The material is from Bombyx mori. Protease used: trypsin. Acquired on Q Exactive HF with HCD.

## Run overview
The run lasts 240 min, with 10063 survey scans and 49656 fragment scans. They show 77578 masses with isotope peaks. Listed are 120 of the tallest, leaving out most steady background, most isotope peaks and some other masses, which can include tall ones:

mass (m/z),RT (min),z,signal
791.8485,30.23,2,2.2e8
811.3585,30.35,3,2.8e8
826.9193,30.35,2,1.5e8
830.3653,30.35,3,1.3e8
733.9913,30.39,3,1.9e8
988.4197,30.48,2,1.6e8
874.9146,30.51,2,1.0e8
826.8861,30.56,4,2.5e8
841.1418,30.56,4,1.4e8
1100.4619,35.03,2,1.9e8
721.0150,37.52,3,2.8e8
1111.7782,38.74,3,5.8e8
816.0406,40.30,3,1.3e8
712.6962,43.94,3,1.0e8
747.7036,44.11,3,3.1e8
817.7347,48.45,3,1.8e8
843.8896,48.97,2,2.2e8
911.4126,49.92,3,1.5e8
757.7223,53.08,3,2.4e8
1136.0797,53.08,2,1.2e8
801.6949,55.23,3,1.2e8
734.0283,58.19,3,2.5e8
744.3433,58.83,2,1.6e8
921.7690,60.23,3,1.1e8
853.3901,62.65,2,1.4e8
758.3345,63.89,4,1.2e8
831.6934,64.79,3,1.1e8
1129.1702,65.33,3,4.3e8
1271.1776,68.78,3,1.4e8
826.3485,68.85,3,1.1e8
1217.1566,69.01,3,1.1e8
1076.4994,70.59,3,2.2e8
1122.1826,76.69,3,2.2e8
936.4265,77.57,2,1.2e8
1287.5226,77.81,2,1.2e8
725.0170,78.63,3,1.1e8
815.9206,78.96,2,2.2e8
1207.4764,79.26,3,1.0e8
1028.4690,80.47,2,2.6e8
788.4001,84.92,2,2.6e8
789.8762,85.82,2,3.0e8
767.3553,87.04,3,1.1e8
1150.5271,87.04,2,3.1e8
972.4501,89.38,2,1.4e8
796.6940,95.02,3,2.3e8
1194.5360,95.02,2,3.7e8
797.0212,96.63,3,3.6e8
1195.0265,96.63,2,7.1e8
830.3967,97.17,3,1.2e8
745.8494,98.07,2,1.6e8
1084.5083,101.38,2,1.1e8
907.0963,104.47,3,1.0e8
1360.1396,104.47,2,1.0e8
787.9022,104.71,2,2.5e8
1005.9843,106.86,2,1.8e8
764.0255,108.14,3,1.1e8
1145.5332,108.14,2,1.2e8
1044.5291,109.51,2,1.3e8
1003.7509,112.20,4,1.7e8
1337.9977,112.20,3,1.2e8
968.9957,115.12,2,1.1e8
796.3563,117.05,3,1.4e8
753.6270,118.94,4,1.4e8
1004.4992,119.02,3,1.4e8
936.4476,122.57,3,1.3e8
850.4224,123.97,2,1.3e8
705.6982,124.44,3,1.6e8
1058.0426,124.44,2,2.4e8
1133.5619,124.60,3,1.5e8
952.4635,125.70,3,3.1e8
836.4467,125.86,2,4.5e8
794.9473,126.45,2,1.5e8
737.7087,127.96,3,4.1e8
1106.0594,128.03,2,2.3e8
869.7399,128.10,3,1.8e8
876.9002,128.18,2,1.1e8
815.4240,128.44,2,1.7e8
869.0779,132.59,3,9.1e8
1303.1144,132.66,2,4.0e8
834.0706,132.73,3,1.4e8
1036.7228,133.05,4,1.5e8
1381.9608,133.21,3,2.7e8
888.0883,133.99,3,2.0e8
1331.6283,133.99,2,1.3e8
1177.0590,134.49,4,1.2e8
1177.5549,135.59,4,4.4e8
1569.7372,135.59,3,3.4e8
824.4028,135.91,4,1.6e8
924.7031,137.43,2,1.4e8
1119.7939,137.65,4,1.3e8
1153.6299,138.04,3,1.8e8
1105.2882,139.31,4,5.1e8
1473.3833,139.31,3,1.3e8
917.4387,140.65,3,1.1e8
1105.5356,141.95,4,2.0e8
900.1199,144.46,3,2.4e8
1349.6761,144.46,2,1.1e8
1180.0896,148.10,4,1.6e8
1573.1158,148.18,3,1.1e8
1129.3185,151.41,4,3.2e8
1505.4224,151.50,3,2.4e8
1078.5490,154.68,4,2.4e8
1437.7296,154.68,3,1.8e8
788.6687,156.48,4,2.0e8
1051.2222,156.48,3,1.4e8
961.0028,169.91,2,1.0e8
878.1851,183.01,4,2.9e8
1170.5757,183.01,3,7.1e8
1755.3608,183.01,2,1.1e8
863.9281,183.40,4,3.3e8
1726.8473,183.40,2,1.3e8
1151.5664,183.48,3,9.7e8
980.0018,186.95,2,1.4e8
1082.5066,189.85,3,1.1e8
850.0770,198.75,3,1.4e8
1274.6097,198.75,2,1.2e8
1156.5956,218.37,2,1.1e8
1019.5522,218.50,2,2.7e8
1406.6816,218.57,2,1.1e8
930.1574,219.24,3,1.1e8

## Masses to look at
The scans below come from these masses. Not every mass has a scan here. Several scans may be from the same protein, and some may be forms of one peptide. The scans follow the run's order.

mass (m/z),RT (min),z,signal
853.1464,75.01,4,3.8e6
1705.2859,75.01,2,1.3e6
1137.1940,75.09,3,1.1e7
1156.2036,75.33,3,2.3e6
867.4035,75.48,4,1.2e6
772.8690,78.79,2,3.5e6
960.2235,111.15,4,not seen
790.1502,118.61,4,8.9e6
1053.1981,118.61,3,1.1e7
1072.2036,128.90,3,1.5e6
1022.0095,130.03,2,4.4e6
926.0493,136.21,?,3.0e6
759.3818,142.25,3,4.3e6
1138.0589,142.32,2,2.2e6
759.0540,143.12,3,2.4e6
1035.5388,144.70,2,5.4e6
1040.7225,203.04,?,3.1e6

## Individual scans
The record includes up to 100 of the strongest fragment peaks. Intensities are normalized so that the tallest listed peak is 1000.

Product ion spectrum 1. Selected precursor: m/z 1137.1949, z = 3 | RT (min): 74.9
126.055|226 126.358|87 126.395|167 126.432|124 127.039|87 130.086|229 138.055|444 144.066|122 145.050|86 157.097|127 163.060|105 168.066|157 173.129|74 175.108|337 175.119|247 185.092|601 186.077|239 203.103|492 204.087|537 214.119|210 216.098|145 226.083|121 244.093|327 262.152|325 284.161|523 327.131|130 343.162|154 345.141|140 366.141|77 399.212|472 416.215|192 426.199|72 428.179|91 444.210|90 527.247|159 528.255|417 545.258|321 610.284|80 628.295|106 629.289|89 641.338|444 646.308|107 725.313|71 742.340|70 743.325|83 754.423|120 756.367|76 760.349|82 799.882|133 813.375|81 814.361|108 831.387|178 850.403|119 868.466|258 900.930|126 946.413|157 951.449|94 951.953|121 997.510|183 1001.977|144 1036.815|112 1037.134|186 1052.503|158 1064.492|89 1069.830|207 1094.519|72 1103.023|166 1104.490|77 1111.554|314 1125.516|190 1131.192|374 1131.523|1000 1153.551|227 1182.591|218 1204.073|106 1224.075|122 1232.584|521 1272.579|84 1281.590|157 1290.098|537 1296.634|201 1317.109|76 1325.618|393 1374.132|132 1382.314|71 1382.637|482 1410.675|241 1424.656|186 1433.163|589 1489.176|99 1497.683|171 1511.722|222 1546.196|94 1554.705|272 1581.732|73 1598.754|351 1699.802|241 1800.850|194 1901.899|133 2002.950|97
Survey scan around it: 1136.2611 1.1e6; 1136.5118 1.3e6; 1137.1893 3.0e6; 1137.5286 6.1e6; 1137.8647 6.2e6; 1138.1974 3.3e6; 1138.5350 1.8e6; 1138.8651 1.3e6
Best hit: TTVNETNADGTTTTTTTTSTNNANENILEHSR
How sure: 0.99
Annotation:
ion	m/z
y1	175.119
y2	262.152
y3	399.212
y4	528.255
y5	641.338
y6	754.423
y7	868.466
y8	997.510
y9	1111.554
y10	1182.591
y11	1296.634
y12	1410.675
y13	1511.722
y13++	756.367
y14	1598.754
y14++	799.882
y15	1699.802
y15++	850.403
y16	1800.850
y16++	900.930
y17	1901.899
y17++	951.449
y18	2002.950
y18++	1001.977
y19++	1052.503
y20++	1103.023
y21++	1153.551
y22++	1204.073
y23++	1232.584
y24++	1290.098
y25++	1325.618
y26++	1382.637
y27++	1433.163
y28++	1497.683
y29++	1554.705
y30+++	1069.830
b2	203.103
b4	416.215
b5	545.258
b6	646.308
b7	760.349
b8	831.387
b9	946.413
b11	1104.490
y9-NH3	1094.519
y14-NH3	1581.732
y23-NH3++	1224.075
y24-NH3++	1281.590
y25-NH3++	1317.109
y26-NH3++	1374.132
y27-NH3++	1424.656
y28-NH3++	1489.176
y29-NH3++	1546.196
b2-H2O	185.092
b3-H2O	284.161
b5-H2O	527.247
b6-H2O	628.295
b7-H2O	742.340
b7-NH3	743.325
b8-H2O	813.375
b8-NH3	814.361
a2	175.108
precursor-H2O+++	1131.192
precursor-NH3+++	1131.523
int VN	214.119
int TN	216.098
int NE-H2O	226.083
int NE	244.093
int NET-H2O	327.131
int VNE	343.162
int NET	345.141
int TVNE	444.210
y17++ iso1	951.953

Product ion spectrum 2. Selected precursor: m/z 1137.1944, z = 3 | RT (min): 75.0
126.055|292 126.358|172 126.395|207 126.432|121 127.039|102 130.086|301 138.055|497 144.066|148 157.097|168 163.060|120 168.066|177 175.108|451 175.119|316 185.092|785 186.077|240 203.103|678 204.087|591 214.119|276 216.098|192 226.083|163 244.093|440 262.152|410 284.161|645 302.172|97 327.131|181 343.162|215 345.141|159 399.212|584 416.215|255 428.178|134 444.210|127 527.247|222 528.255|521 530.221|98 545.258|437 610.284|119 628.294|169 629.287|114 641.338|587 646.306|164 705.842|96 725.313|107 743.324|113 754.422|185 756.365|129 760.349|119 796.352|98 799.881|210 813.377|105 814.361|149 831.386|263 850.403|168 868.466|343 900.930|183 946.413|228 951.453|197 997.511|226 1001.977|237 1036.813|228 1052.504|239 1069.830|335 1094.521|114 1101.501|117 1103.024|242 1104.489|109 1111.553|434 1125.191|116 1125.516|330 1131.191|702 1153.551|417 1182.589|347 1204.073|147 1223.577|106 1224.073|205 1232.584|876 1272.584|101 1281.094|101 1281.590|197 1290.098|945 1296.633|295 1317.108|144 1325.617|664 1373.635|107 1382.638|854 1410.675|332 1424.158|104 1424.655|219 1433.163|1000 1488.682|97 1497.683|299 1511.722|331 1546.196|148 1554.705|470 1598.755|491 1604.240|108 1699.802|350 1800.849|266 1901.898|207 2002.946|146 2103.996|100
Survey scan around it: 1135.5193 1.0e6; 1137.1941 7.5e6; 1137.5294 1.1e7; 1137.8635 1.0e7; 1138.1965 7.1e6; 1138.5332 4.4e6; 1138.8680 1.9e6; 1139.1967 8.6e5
The same precursor as scan 1 and at about the same time. Recurring here: that scan's y23++, y24++, y25++, y26++, y27++, y28++, y29++ and y30+++.
Best hit: TTVNETNADGTTTTTTTTSTNNANENILEHSR
How sure: 0.99
Annotation:
ion	m/z
y1	175.119
y2	262.152
y3	399.212
y4	528.255
y5	641.338
y6	754.422
y7	868.466
y8	997.511
y9	1111.553
y10	1182.589
y11	1296.633
y12	1410.675
y12++	705.842
y13	1511.722
y13++	756.365
y14	1598.755
y14++	799.881
y15	1699.802
y15++	850.403
y16	1800.849
y16++	900.930
y17	1901.898
y17++	951.453
y18	2002.946
y18++	1001.977
y19	2103.996
y19++	1052.504
y20++	1103.024
y21++	1153.551
y22++	1204.073
y23++	1232.584
y24++	1290.098
y25++	1325.617
y26++	1382.638
y27++	1433.163
y28++	1497.683
y29++	1554.705
y30++	1604.240
y30+++	1069.830
b2	203.103
b3	302.172
b4	416.215
b5	545.258
b6	646.306
b7	760.349
b8	831.386
b9	946.413
b11	1104.489
y9-NH3	1094.521
y23-H2O++	1223.577
y23-NH3++	1224.073
y24-H2O++	1281.094
y24-NH3++	1281.590
y25-NH3++	1317.108
y26-H2O++	1373.635
y27-H2O++	1424.158
y27-NH3++	1424.655
y28-H2O++	1488.682
y29-NH3++	1546.196
b2-H2O	185.092
b3-H2O	284.161
b5-H2O	527.247
b6-H2O	628.294
b7-NH3	743.324
b8-H2O	813.377
b8-NH3	814.361
a2	175.108
precursor-H2O+++	1131.191
int VN	214.119
int TN	216.098
int NE-H2O	226.083
int NE	244.093
int NET-H2O	327.131
int VNE	343.162
int NET	345.141
int TVNE	444.210

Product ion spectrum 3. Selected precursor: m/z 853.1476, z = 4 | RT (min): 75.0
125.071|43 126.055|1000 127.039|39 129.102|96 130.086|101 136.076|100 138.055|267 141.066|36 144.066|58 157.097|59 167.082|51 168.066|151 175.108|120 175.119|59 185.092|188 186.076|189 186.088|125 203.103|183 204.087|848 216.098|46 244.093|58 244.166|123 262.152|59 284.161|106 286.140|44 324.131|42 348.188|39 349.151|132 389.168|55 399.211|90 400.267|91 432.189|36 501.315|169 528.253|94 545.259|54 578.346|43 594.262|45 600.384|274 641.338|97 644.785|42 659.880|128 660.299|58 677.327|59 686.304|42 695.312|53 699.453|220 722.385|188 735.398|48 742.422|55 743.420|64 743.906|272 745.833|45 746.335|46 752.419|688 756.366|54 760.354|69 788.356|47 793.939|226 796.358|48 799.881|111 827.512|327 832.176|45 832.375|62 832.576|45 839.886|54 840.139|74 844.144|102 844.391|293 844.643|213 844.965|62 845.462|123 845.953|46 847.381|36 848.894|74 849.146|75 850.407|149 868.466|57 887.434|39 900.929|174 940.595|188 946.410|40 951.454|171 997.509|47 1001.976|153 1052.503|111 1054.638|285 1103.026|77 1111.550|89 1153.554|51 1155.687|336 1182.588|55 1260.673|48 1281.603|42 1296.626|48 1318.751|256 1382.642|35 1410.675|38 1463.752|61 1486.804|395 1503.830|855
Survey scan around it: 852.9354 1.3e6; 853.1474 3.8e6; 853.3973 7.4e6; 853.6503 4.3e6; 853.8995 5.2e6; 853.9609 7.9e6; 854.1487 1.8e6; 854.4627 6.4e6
The same neutral mass as scan 2, in a different charge state and at about the same time. Shared peaks include scan 2's y15++, y16++, y17++, y18++, y19++, y20++, y21++ and y26++.
Best hit: TTVNETNADGTTTTTTTTSTNNANENILEHSR
How sure: 0.99
Annotation:
ion	m/z
y1	175.119
y2	262.152
y3	399.211
y4	528.253
y5	641.338
y7	868.466
y8	997.509
y9	1111.550
y10	1182.588
y11	1296.626
y12	1410.675
y13++	756.366
y14++	799.881
y15++	850.407
y16++	900.929
y17++	951.454
y18++	1001.976
y19++	1052.503
y20++	1103.026
y21++	1153.554
y26++	1382.642
b2	203.103
b5	545.259
b7	760.354
b9	946.410
b2-H2O	185.092
b3-H2O	284.161
a2	175.108
precursor-NH3++++	848.894
int ADG	244.093
precursor-NH3++++ iso1	849.146

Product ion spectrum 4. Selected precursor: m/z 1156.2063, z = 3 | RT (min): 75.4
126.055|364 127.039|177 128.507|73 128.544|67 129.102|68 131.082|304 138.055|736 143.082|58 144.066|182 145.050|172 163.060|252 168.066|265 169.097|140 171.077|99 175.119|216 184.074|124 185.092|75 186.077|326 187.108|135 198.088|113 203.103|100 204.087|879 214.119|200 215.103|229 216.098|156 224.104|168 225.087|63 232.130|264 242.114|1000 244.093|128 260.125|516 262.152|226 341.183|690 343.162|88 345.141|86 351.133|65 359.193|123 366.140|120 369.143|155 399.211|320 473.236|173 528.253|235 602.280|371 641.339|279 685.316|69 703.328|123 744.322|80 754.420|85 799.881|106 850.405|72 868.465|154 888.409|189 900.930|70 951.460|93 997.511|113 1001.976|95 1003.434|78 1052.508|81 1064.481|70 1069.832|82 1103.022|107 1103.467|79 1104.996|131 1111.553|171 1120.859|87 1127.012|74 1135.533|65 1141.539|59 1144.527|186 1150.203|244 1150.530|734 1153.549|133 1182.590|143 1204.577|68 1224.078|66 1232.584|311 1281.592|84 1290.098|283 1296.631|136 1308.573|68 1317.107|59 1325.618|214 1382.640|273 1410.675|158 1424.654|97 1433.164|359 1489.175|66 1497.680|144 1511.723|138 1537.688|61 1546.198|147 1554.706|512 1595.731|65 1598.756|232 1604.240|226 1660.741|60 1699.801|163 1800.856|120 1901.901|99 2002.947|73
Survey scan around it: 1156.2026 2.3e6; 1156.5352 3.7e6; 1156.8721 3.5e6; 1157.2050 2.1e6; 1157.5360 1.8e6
Relative to scan 1, the neutral mass is about 57.03 Da heavier. Recurring here: that scan's y23++, y24++, y25++, y26++, y27++, y28++, y29++ and y30+++. Moved by the same mass: that scan's b5 to 602.280, b6 to 703.328, b8 to 888.409, b9 to 1003.434.
Best hit: [Carbamidomethyl]-TTVNETNADGTTTTTTTTSTNNANENILEHSR
How sure: 0.75
Could also be: none of these (prob. 0.25)
Annotation:
ion	m/z
y1	175.119
y2	262.152
y3	399.211
y4	528.253
y5	641.339
y6	754.420
y7	868.465
y8	997.511
y9	1111.553
y10	1182.590
y11	1296.631
y12	1410.675
y13	1511.723
y14	1598.756
y14++	799.881
y15	1699.801
y15++	850.405
y16	1800.856
y16++	900.930
y17	1901.901
y17++	951.460
y18	2002.947
y18++	1001.976
y19++	1052.508
y20++	1103.022
y21++	1153.549
y23++	1232.584
y24++	1290.098
y25++	1325.618
y26++	1382.640
y27++	1433.164
y28++	1497.680
y29++	1554.706
y30++	1604.240
y30+++	1069.832
b2	260.125
b3	359.193
b4	473.236
b5	602.280
b6	703.328
b8	888.409
b9	1003.434
y23-NH3++	1224.078
y24-NH3++	1281.592
y25-NH3++	1317.107
y27-NH3++	1424.654
y28-NH3++	1489.175
y29-NH3++	1546.198
y30-NH3++	1595.731
b2-H2O	242.114
b3-H2O	341.183
b6-H2O	685.316
a1	131.082
a2	232.130
precursor-H2O+++	1150.203
precursor-NH3+++	1150.530
int TT-H2O	185.092
int TN-H2O	198.088
int TT	203.103
int VN	214.119
int TN	216.098
int NE	244.093
int VNE	343.162
int NET	345.141

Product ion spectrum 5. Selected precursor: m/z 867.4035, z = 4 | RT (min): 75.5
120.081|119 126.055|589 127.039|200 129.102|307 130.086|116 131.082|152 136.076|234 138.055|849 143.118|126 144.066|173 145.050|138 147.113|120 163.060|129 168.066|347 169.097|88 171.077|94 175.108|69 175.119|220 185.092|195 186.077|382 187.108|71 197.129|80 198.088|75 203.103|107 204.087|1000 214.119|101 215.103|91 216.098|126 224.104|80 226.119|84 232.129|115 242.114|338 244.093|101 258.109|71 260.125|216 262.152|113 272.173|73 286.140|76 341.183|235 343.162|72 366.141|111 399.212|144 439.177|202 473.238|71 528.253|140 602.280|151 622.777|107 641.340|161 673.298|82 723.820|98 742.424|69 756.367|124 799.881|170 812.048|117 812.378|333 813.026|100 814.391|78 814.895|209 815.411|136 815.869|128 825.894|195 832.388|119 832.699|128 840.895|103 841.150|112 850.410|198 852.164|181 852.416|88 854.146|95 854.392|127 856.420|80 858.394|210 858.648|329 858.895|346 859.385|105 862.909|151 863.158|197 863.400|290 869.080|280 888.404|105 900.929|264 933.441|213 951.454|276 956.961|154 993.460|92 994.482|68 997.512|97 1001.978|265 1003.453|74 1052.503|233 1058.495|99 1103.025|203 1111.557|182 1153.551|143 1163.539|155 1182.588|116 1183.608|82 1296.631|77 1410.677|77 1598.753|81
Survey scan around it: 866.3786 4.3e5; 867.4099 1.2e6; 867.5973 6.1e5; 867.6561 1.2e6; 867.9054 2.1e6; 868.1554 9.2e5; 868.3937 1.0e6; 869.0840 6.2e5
Compared with scan 1, the neutral mass is about 57.02 Da heavier. Recurring here: that scan's y14++, y15++, y16++, y17++, y18++, y19++, y20++ and y21++. Shifted by that mass: scan 1's b2 to 260.125, b4 to 473.238, b5 to 602.280, b8 to 888.404.
Best hit: [Carbamidomethyl]-TTVNETNADGTTTTTTTTSTNNANENILEHSR
How sure: 0.70
Could also be: none of these (prob. 0.30)
Annotation:
ion	m/z
y1	175.119
y2	262.152
y3	399.212
y4	528.253
y5	641.340
y8	997.512
y9	1111.557
y10	1182.588
y11	1296.631
y12	1410.677
y13++	756.367
y14	1598.753
y14++	799.881
y15++	850.410
y16++	900.929
y17++	951.454
y18++	1001.978
y19++	1052.503
y20++	1103.025
y21++	1153.551
b2	260.125
b4	473.238
b5	602.280
b8	888.404
y18-NH3++	993.460
b2-H2O	242.114
b3-H2O	341.183
a1	131.082
a2	232.129
precursor-H2O++++	862.909
int ADG	244.093
int VNE	343.162
precursor-H2O++++ iso1	863.158

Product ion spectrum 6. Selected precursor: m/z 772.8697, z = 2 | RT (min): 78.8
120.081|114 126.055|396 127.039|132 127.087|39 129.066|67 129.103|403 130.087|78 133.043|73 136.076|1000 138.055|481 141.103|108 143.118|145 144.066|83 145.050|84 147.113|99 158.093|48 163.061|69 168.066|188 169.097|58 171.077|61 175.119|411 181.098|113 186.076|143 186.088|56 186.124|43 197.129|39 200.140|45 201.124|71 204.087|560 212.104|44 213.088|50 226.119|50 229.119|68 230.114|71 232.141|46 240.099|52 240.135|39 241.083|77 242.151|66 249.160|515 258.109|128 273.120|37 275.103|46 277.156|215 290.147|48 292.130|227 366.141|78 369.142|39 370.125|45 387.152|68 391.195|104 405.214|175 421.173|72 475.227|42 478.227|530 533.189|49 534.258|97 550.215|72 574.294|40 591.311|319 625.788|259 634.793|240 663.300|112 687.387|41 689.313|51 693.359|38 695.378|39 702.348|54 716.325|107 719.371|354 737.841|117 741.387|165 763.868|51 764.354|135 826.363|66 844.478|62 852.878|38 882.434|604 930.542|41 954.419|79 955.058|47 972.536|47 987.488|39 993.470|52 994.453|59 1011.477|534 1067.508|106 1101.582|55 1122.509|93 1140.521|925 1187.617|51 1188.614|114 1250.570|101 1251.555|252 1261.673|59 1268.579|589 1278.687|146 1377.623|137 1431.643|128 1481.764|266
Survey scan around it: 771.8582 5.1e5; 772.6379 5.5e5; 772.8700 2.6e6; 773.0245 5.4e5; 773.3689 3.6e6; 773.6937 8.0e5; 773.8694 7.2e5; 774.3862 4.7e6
Best hit: IYQEEYQISTDR
How sure: 0.99
Annotation:
ion	m/z
y1	175.119
y2	290.147
y3	391.195
y4	478.227
y5	591.311
y6	719.371
y7	882.434
y8	1011.477
y9	1140.521
y10	1268.579
y10++	634.793
y11	1431.643
y11++	716.325
b2	277.156
b3	405.214
b4	534.258
b5	663.300
b6	826.363
b7	954.419
b8	1067.508
y1-NH3	158.093
y2-NH3	273.120
y6-NH3	702.348
y8-H2O	993.470
y8-NH3	994.453
y9-H2O	1122.509
y10-H2O	1250.570
y10-NH3	1251.555
y10-H2O++	625.788
a2	249.160
precursor-H2O++	763.868
precursor-NH3++	764.354
int IS	201.124
int QE-CO	230.114
int QE-H2O	240.099
int QI	242.151
int QE	258.109
int YQ	292.130
int QEE-H2O	369.142
int QEE	387.152
int YQE	421.173
int YQEE	550.215
Y immonium	136.076

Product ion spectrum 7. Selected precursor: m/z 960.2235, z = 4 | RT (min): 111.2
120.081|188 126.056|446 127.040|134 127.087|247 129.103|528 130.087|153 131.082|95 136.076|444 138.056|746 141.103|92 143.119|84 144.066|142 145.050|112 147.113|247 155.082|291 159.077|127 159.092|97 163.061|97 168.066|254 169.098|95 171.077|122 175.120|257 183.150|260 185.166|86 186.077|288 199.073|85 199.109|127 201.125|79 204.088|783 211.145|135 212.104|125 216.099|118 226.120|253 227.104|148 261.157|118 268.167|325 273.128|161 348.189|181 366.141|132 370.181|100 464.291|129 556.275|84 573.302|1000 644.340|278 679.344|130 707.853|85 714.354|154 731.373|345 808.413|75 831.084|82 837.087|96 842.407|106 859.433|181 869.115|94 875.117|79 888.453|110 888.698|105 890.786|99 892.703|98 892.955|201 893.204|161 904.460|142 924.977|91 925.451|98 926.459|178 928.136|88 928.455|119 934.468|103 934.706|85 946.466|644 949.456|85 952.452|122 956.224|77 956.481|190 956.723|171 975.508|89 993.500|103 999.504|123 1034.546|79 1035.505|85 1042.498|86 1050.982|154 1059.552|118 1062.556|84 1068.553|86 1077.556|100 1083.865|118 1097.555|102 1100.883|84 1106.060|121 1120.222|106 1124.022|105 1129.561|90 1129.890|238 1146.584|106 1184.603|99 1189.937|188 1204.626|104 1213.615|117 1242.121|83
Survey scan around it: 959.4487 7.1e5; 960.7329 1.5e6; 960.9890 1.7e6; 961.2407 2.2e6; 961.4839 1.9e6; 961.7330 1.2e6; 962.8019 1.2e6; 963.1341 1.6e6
Best hit: GPAPEPPLTNGEHKEEVPETAHDVTAASADITVDSVR as its M+1 isotope
How sure: 0.50
Could also be: GPAPEPPLTN[Deamidated]GEHKEEVPETAHDVTAASADITVDSVR (prob. 0.10); none of these (prob. 0.40)
Annotation under the best match:
ion	m/z
y1	175.120
y9	975.508
y10	1062.556
y12	1204.626
y21++	1077.556
b2	155.082
b3	226.120
b16++	842.407
y13-H2O++	644.340
y21-H2O++	1068.553
b10-H2O	956.481
a2	127.087

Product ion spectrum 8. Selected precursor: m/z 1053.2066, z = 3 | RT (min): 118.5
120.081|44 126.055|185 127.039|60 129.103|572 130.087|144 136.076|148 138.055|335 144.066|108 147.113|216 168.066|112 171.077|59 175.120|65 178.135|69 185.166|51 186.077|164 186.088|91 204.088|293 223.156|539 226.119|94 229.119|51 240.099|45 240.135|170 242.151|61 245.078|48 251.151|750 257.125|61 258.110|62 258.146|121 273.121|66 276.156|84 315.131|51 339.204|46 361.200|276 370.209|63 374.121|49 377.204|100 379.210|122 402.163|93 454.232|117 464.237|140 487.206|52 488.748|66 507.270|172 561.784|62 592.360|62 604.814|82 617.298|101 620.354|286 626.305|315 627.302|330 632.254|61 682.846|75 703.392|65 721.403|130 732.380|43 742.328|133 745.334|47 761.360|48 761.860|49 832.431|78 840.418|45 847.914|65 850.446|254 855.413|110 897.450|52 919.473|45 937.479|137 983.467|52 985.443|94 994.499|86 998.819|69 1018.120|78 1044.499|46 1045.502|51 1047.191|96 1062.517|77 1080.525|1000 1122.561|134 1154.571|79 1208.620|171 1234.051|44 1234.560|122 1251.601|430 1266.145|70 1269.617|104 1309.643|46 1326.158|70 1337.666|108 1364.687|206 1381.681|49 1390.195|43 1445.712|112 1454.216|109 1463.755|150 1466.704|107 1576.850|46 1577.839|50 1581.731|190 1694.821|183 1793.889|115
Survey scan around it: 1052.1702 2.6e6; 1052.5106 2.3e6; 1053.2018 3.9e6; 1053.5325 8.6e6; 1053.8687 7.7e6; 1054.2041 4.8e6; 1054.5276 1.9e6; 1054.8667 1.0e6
Best hit: HLQQLTESGQEIVLDEEKPQLDYSTEK
How sure: 0.99
Annotation:
ion	m/z
y1	147.113
y2	276.156
y3	377.204
y4	464.237
y5	627.302
y6	742.328
y7	855.413
y8	983.467
y9	1080.525
y10	1208.620
y10++	604.814
y11	1337.666
y12	1466.704
y13	1581.731
y14	1694.821
y14++	847.914
y15	1793.889
y15++	897.450
y20++	1154.571
y22++	1269.617
y23++	1326.158
y24++	1390.195
y25++	1454.216
b2	251.151
b3	379.210
b4	507.270
b5	620.354
b6	721.403
b7	850.446
b8	937.479
b9	994.499
b10	1122.561
b10++	561.784
b11	1251.601
b11++	626.305
b12	1364.687
b12++	682.846
b13	1463.755
b13++	732.380
b14	1576.850
b22++	1266.145
y1-H2O	129.103
y1-NH3	130.087
y2-H2O	258.146
y9-H2O	1062.517
y24-NH3++	1381.681
b6-H2O	703.392
b7-H2O	832.431
b8-H2O	919.473
b9-H2O++	488.748
b11-H2O++	617.298
a2	223.156
a5	592.360
precursor-H2O+++	1047.191
int GQ	186.088
int PQ	226.119
int LD	229.119
int QE-H2O	240.099
int LQ	242.151
int DE	245.078
int QQ	257.125
int QE	258.110
int SGQ	273.121
int GQE	315.131
int PQL	339.204
int LQQ	370.209
int DEE	374.121
int ESGQ	402.163
int PQLD	454.232
int LDEE	487.206
Y immonium	136.076

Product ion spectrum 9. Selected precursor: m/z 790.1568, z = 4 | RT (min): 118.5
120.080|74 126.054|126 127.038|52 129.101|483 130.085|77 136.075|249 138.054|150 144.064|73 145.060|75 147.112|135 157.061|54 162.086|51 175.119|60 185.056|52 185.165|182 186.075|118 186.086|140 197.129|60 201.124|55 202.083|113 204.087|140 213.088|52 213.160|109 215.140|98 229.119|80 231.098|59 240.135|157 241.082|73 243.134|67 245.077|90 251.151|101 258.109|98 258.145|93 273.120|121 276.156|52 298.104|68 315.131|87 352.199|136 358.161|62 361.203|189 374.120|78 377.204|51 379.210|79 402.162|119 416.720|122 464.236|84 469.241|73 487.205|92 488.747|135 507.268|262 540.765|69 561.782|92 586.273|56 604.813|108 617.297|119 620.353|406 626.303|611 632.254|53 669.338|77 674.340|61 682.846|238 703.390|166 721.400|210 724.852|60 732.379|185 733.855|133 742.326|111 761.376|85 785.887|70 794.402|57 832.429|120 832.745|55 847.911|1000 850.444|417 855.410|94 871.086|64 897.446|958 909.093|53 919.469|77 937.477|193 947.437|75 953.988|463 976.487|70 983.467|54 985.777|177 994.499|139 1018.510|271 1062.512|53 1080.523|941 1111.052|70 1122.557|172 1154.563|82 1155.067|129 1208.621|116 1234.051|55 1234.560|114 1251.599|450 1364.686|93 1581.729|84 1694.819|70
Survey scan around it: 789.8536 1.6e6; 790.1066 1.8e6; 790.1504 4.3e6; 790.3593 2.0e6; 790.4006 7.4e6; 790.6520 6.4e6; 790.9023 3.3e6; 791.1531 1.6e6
The same neutral mass as scan 8, in a different charge state and at about the same time. The peaks in common include that scan's y9, y10, y10++, y13, y14, y14++, y15++ and y20++.
Best hit: HLQQLTESGQEIVLDEEKPQLDYSTEK
How sure: 0.99
Annotation:
ion	m/z
y1	147.112
y2	276.156
y3	377.204
y4	464.236
y6	742.326
y7	855.410
y8	983.467
y9	1080.523
y9++	540.765
y10	1208.621
y10++	604.813
y11++	669.338
y12++	733.855
y13	1581.729
y14	1694.819
y14++	847.911
y15++	897.446
y16++	953.988
y17++	1018.510
y19++	1111.052
y20++	1154.563
b2	251.151
b3	379.210
b4	507.268
b5	620.353
b6	721.400
b6++	361.203
b7	850.444
b8	937.477
b8++	469.241
b9	994.499
b10	1122.557
b10++	561.782
b11	1251.599
b11++	626.303
b12	1364.686
b12++	682.846
b13++	732.379
y1-H2O	129.101
y1-NH3	130.085
y2-H2O	258.145
y9-H2O	1062.512
y12-H2O++	724.852
b6-H2O	703.390
b6-H2O++	352.199
b7-H2O	832.429
b7-H2O++	416.720
b8-H2O	919.469
b9-H2O	976.487
b9-H2O++	488.747
b11-H2O++	617.297
precursor-NH3++++	785.887
int SG	145.060
int IV-CO	185.165
int GQ	186.086
int LT-H2O	197.129
int LD-CO	201.124
int TE-H2O	213.088
int IV	213.160
int LT	215.140
int LD	229.119
int TE	231.098
int EI	243.134
int DE	245.077
int QE	258.109
int SGQ	273.120
int GQE	315.131
int LDE	358.161
int DEE	374.120
int ESGQ	402.162
int LDEE	487.205
Y immonium	136.075
y20++ iso1	1155.067

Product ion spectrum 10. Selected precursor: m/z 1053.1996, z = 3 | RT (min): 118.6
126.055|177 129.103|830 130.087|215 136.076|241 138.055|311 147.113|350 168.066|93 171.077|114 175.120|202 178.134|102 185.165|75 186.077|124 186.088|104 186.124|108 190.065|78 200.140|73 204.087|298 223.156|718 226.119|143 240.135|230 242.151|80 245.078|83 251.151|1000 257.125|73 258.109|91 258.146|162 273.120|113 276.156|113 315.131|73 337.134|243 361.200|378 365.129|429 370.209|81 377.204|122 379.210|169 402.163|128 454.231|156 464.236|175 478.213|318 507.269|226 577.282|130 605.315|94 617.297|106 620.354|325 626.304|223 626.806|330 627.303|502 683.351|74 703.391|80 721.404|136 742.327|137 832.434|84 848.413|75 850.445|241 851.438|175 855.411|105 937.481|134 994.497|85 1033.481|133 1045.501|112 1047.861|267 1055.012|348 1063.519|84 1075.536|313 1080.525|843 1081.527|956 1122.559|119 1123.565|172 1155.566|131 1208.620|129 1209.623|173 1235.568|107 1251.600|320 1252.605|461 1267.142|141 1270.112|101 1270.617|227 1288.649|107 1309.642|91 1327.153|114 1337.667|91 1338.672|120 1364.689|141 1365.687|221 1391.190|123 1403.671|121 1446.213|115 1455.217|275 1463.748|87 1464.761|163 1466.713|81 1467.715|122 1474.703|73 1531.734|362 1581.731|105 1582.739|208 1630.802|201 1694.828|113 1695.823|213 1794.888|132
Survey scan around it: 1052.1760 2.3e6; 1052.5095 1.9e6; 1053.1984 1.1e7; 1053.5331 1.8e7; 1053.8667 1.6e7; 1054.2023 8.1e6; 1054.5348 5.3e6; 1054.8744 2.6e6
The same precursor as scan 8 and at about the same time. Recurring here: that scan's y6, y7, y9, y10, y11, y12, y13 and y14.
Best hit: HLQQLTESGQEIVLDEEKPQLDYSTEK
How sure: 0.99
Annotation:
ion	m/z
y1	147.113
y2	276.156
y3	377.204
y4	464.236
y5	627.303
y6	742.327
y7	855.411
y9	1080.525
y10	1208.620
y11	1337.667
y12	1466.713
y13	1581.731
y14	1694.828
b2	251.151
b3	379.210
b4	507.269
b5	620.354
b6	721.404
b7	850.445
b8	937.481
b9	994.497
b10	1122.559
b11	1251.600
b11++	626.304
b12	1364.689
b13	1463.748
b24++	1391.190
y1-H2O	129.103
y1-NH3	130.087
y2-H2O	258.146
b6-H2O	703.391
b7-H2O	832.434
b11-H2O++	617.297
b23-H2O++	1338.672
a2	223.156
int GQ	186.088
int PQ	226.119
int LQ	242.151
int DE	245.078
int QQ	257.125
int QE	258.109
int SGQ	273.120
int GQE	315.131
int LQQ	370.209
int ESGQ	402.163
int PQLD	454.231
Y immonium	136.076
b11++ iso1	626.806
y9 iso1	1081.527
y10 iso1	1209.623
b11 iso1	1252.605
b12 iso1	1365.687
y12 iso1	1467.715
y14 iso1	1695.823

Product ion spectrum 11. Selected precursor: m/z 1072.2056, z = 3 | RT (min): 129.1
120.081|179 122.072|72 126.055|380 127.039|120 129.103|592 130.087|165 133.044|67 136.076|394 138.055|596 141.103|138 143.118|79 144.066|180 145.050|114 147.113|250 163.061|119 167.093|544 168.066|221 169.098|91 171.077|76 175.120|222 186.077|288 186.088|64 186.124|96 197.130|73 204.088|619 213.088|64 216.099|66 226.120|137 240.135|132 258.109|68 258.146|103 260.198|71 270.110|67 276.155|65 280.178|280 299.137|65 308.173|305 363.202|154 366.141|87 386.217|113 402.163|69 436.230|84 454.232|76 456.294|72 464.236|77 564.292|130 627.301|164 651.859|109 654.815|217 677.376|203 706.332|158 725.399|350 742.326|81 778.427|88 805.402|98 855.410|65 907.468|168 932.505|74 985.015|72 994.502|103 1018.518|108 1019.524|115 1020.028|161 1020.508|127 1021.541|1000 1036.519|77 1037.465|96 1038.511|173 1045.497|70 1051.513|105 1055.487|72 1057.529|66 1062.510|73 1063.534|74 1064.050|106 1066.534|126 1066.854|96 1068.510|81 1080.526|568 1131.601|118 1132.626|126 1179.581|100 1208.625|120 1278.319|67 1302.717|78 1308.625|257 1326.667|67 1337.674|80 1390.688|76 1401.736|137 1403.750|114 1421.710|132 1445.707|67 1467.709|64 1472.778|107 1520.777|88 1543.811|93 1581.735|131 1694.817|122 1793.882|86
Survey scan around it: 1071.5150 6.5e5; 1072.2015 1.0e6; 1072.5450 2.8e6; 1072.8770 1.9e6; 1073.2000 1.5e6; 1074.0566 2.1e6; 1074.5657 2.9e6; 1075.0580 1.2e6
Relative to scan 9, this peptide measures about 57.00 Da heavier. Recurring here: scan 9's y4, y6, y7, y9, y10, y13, y14 and y17++. Moved by the same mass, divided by the ion's charge: that scan's b9 to 1051.513, b10 to 1179.581, b11 to 1308.625, b11++ to 654.815, b12 to 1421.710.
Best hit: H[Carbamidomethyl]LQQLTESGQEIVLDEEKPQLDYSTEK
How sure: 0.50
Could also be: [Carbamidomethyl]-HLQQLTESGQEIVLDEEKPQLDYSTEK (prob. 0.20); none of these (prob. 0.30)
Annotation under the best match:
ion	m/z
y1	147.113
y2	276.155
y4	464.236
y5	627.301
y6	742.326
y7	855.410
y9	1080.526
y10	1208.625
y11	1337.674
y13	1581.735
y14	1694.817
y15	1793.882
y17++	1018.518
b2	308.173
b3	436.230
b4	564.292
b5	677.376
b6	778.427
b7	907.468
b7++	454.232
b8	994.502
b9	1051.513
b10	1179.581
b11	1308.625
b11++	654.815
b12	1421.710
b13	1520.777
y1-H2O	129.103
y1-NH3	130.087
y2-H2O	258.146
y9-H2O	1062.510
y25-NH3++	1445.707
a1	167.093
a2	280.178
precursor-NH3+++	1066.534
int ESGQ	402.163
Y immonium	136.076

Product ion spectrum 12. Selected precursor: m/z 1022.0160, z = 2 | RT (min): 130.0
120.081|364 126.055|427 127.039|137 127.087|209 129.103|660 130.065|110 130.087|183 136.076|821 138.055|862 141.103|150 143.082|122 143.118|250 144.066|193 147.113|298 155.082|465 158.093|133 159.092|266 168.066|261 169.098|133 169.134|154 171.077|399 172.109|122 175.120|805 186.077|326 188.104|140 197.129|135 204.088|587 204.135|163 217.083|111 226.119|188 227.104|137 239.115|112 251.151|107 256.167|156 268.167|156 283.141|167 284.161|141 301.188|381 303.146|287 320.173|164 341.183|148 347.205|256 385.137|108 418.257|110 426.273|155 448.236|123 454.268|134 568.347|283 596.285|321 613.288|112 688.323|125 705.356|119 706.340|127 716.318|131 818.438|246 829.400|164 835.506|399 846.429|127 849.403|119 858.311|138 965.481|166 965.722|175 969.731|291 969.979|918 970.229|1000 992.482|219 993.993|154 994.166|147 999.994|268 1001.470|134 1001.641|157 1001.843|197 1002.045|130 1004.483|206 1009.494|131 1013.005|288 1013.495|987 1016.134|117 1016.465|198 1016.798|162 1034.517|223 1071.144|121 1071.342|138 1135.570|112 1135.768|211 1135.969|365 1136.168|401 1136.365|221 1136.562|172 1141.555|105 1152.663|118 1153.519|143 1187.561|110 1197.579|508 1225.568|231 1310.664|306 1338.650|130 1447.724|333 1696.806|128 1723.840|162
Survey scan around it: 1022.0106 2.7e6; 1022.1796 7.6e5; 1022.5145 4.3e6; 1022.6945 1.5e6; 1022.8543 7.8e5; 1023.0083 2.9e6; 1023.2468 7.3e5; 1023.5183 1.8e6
Best hit: YRFEHLYSEITQEATR
How sure: 0.99
Annotation:
ion	m/z
y1	175.120
y3	347.205
y6	705.356
y7	818.438
y9	1034.517
y10	1197.579
y11	1310.664
y12	1447.724
y14	1723.840
b2	320.173
b4	596.285
b6	846.429
b7	1009.494
b9	1225.568
b9++	613.288
b10	1338.650
b13	1696.806
y1-NH3	158.093
y6-NH3	688.323
b2-NH3	303.146
b5-NH3	716.318
b6-NH3	829.400
precursor-H2O++	1013.005
precursor-NH3++	1013.495
F immonium	120.081
Y immonium	136.076

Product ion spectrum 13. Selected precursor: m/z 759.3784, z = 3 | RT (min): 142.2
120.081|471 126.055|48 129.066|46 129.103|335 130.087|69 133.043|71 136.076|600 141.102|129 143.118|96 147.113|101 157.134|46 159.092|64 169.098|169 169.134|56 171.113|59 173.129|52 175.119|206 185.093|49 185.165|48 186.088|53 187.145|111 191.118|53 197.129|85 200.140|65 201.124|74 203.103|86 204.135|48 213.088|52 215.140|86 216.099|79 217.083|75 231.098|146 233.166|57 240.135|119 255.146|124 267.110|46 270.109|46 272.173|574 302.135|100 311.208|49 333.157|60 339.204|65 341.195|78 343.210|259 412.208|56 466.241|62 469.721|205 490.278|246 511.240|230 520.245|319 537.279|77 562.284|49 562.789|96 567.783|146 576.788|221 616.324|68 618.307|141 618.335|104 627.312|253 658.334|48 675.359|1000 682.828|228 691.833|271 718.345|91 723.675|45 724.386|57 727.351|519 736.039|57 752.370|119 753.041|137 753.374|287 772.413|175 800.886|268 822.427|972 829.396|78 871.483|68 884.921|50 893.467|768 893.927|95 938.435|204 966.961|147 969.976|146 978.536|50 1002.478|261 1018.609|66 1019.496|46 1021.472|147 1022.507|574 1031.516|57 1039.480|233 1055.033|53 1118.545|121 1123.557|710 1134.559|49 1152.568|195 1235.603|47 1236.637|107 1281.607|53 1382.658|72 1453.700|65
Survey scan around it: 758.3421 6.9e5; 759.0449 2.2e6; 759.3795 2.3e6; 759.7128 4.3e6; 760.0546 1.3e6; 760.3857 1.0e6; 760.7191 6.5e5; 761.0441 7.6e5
Best hit: KAHEASQADTLTEAFGQFAPR as its M+1 isotope
How sure: 0.99
Annotation:
ion	m/z
y1	175.119
y2	272.173
y3	343.210
y4	490.278
y5	618.335
y6	675.359
y7	822.427
y8	893.467
y9	1022.507
y10	1123.557
y10++	562.284
y11	1236.637
b2	200.140
b4	466.241
b5	537.279
b7	752.370
b8++	412.208
b9	938.435
b9++	469.721
b10	1039.480
b10++	520.245
b11	1152.568
b11++	576.788
b12++	627.312
b13	1382.658
b13++	691.833
b14	1453.700
b14++	727.351
b15++	800.886
b16++	829.396
b18++	966.961
b19++	1002.478
y2-NH3	255.146
y6-NH3	658.334
b10-H2O	1021.472
b10-H2O++	511.240
b11-H2O	1134.559
b11-H2O++	567.783
b12-H2O	1235.603
b12-H2O++	618.307
b13-H2O++	682.828
b14-H2O++	718.345
b17-NH3++	884.921
precursor-H2O+++	753.041
precursor-NH3+++	753.374
int AP-CO	141.102
int AP	169.098
int GQ	186.088
int TL-CO	187.145
int TL-H2O	197.129
int TE-CO	203.103
int TE-H2O	213.088
int TL	215.140
int SQ	216.099
int DT	217.083
int TE	231.098
int HE	267.110
int TEA	302.135
int FGQ	333.157
F immonium	120.081
y10++ iso1	562.789

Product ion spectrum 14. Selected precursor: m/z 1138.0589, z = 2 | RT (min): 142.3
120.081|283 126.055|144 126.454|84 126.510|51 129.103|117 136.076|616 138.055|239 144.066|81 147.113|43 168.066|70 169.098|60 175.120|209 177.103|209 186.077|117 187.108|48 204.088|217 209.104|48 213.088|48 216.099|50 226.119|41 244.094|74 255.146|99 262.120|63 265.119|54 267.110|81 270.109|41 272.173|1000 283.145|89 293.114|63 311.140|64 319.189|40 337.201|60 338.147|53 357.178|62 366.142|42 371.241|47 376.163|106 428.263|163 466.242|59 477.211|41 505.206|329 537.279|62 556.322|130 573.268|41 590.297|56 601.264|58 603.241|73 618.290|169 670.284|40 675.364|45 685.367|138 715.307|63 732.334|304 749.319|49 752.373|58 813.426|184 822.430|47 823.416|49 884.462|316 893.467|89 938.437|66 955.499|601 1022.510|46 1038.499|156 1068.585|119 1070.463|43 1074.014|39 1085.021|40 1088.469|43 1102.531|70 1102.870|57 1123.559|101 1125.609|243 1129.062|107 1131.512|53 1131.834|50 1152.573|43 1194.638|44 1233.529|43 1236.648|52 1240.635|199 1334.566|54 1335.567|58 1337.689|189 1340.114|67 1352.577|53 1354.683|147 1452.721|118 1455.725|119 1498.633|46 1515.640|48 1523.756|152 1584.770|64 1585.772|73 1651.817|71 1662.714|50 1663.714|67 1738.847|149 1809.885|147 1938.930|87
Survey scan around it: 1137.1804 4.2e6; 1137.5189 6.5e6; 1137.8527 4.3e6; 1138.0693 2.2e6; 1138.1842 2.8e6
Best hit: KAHEASQADTLTEAFGQFAPR
How sure: 0.99
Annotation:
ion	m/z
y1	175.120
y2	272.173
y6	675.364
y7	822.430
y8	893.467
y9	1022.510
y10	1123.559
y11	1236.648
y12	1337.689
y13	1452.721
y14	1523.756
y15	1651.817
y16	1738.847
y17	1809.885
y18	1938.930
y19++	1038.499
y20++	1074.014
b3	337.201
b4	466.242
b5	537.279
b7	752.373
b8	823.416
b9	938.437
b11	1152.573
y2-NH3	255.146
b3-H2O	319.189
precursor-H2O++	1129.062
int AHE	338.147
F immonium	120.081

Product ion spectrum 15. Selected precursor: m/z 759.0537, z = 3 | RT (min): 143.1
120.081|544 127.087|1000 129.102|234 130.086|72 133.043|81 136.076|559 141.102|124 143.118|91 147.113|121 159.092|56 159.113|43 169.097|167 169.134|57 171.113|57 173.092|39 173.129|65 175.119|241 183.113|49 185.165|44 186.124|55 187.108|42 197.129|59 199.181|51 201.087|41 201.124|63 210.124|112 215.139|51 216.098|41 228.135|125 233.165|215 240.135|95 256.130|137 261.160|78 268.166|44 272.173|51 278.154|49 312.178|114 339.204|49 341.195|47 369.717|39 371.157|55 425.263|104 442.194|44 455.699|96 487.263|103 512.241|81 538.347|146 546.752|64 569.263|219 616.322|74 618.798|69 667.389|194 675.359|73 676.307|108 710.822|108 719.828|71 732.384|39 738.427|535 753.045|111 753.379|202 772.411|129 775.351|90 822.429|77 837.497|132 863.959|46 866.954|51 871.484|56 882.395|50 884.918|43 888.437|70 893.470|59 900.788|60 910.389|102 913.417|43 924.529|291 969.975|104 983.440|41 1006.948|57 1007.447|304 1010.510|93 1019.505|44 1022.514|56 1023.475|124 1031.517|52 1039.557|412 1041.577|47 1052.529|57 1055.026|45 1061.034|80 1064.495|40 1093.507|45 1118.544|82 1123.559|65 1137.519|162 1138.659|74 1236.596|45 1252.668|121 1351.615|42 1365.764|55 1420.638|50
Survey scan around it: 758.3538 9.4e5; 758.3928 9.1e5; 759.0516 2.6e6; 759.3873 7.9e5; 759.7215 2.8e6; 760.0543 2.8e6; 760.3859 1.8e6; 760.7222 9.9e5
Same neutral mass as scan 14, in a different charge state. Shared peaks include scan 14's y1, y2, y6, y7, y8, y9 and y10.
Best hit: KAHEASQADTLTEAFGQFAPR
How sure: 0.90
Annotation:
ion	m/z
y1	175.119
y2	272.173
y6	675.359
y7	822.429
y8	893.470
y9	1022.514
y10	1123.559
y18++	969.975
b2-NH3	183.113
b12-NH3	1236.596
b12-NH3++	618.798
b17-NH3++	884.918
precursor-H2O+++	753.045
precursor-NH3+++	753.379
F immonium	120.081

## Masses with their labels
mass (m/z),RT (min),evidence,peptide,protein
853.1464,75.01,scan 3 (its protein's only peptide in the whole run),TTVNETNADGTTTTTTTTSTNNANENILEHSR,Lethal giant larvae homologue 2 domain-containing protein (A0A8R1WGK2) (rests on one peptide)
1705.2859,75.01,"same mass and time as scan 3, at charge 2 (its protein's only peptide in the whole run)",TTVNETNADGTTTTTTTTSTNNANENILEHSR,Lethal giant larvae homologue 2 domain-containing protein (A0A8R1WGK2) (rests on one peptide)
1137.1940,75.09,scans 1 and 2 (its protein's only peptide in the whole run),TTVNETNADGTTTTTTTTSTNNANENILEHSR,Lethal giant larvae homologue 2 domain-containing protein (A0A8R1WGK2) (rests on one peptide)
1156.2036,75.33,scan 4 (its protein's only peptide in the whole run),[Carbamidomethyl]-TTVNETNADGTTTTTTTTSTNNANENILEHSR (uncertain),"Lethal giant larvae homologue 2 domain-containing protein (A0A8R1WGK2), if the peptide is right (rests on one peptide)"
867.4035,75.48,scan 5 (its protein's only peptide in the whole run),[Carbamidomethyl]-TTVNETNADGTTTTTTTTSTNNANENILEHSR (uncertain),"Lethal giant larvae homologue 2 domain-containing protein (A0A8R1WGK2), if the peptide is right (rests on one peptide)"
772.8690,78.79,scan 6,IYQEEYQISTDR,Hemolin (A0A8R2QV05)
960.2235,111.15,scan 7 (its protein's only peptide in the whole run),GPAPEPPLTNGEHKEEVPETAHDVTAASADITVDSVR as its M+1 isotope (only a guess),"Lethal giant larvae homologue 2 domain-containing protein (A0A8R1WGK2), if the peptide is right (rests on one peptide)"
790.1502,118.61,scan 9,HLQQLTESGQEIVLDEEKPQLDYSTEK,Hemolin (A0A8R2QV05)
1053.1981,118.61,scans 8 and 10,HLQQLTESGQEIVLDEEKPQLDYSTEK,Hemolin (A0A8R2QV05)
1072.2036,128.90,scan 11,H[Carbamidomethyl]LQQLTESGQEIVLDEEKPQLDYSTEK (uncertain),"Hemolin (A0A8R2QV05), if the peptide is right"
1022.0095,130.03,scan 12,YRFEHLYSEITQEATR,Hemolin (A0A8R2QV05)
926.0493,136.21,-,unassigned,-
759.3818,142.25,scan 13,KAHEASQADTLTEAFGQFAPR as its M+1 isotope,Hemolin (A0A8R2QV05)
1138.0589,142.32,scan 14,KAHEASQADTLTEAFGQFAPR,Hemolin (A0A8R2QV05)
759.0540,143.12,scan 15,KAHEASQADTLTEAFGQFAPR,Hemolin (A0A8R2QV05)
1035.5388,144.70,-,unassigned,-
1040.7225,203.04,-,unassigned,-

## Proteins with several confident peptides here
- Scans 6, 8, 9, 10, 12, 13, 14 and 15: 4 peptides of Hemolin (A0A8R2QV05). These scans cover residues 5785-5796, 6196-6222, 6451-6466 and 6522-6542 of its 6561 residues. Scan 11 may belong here too.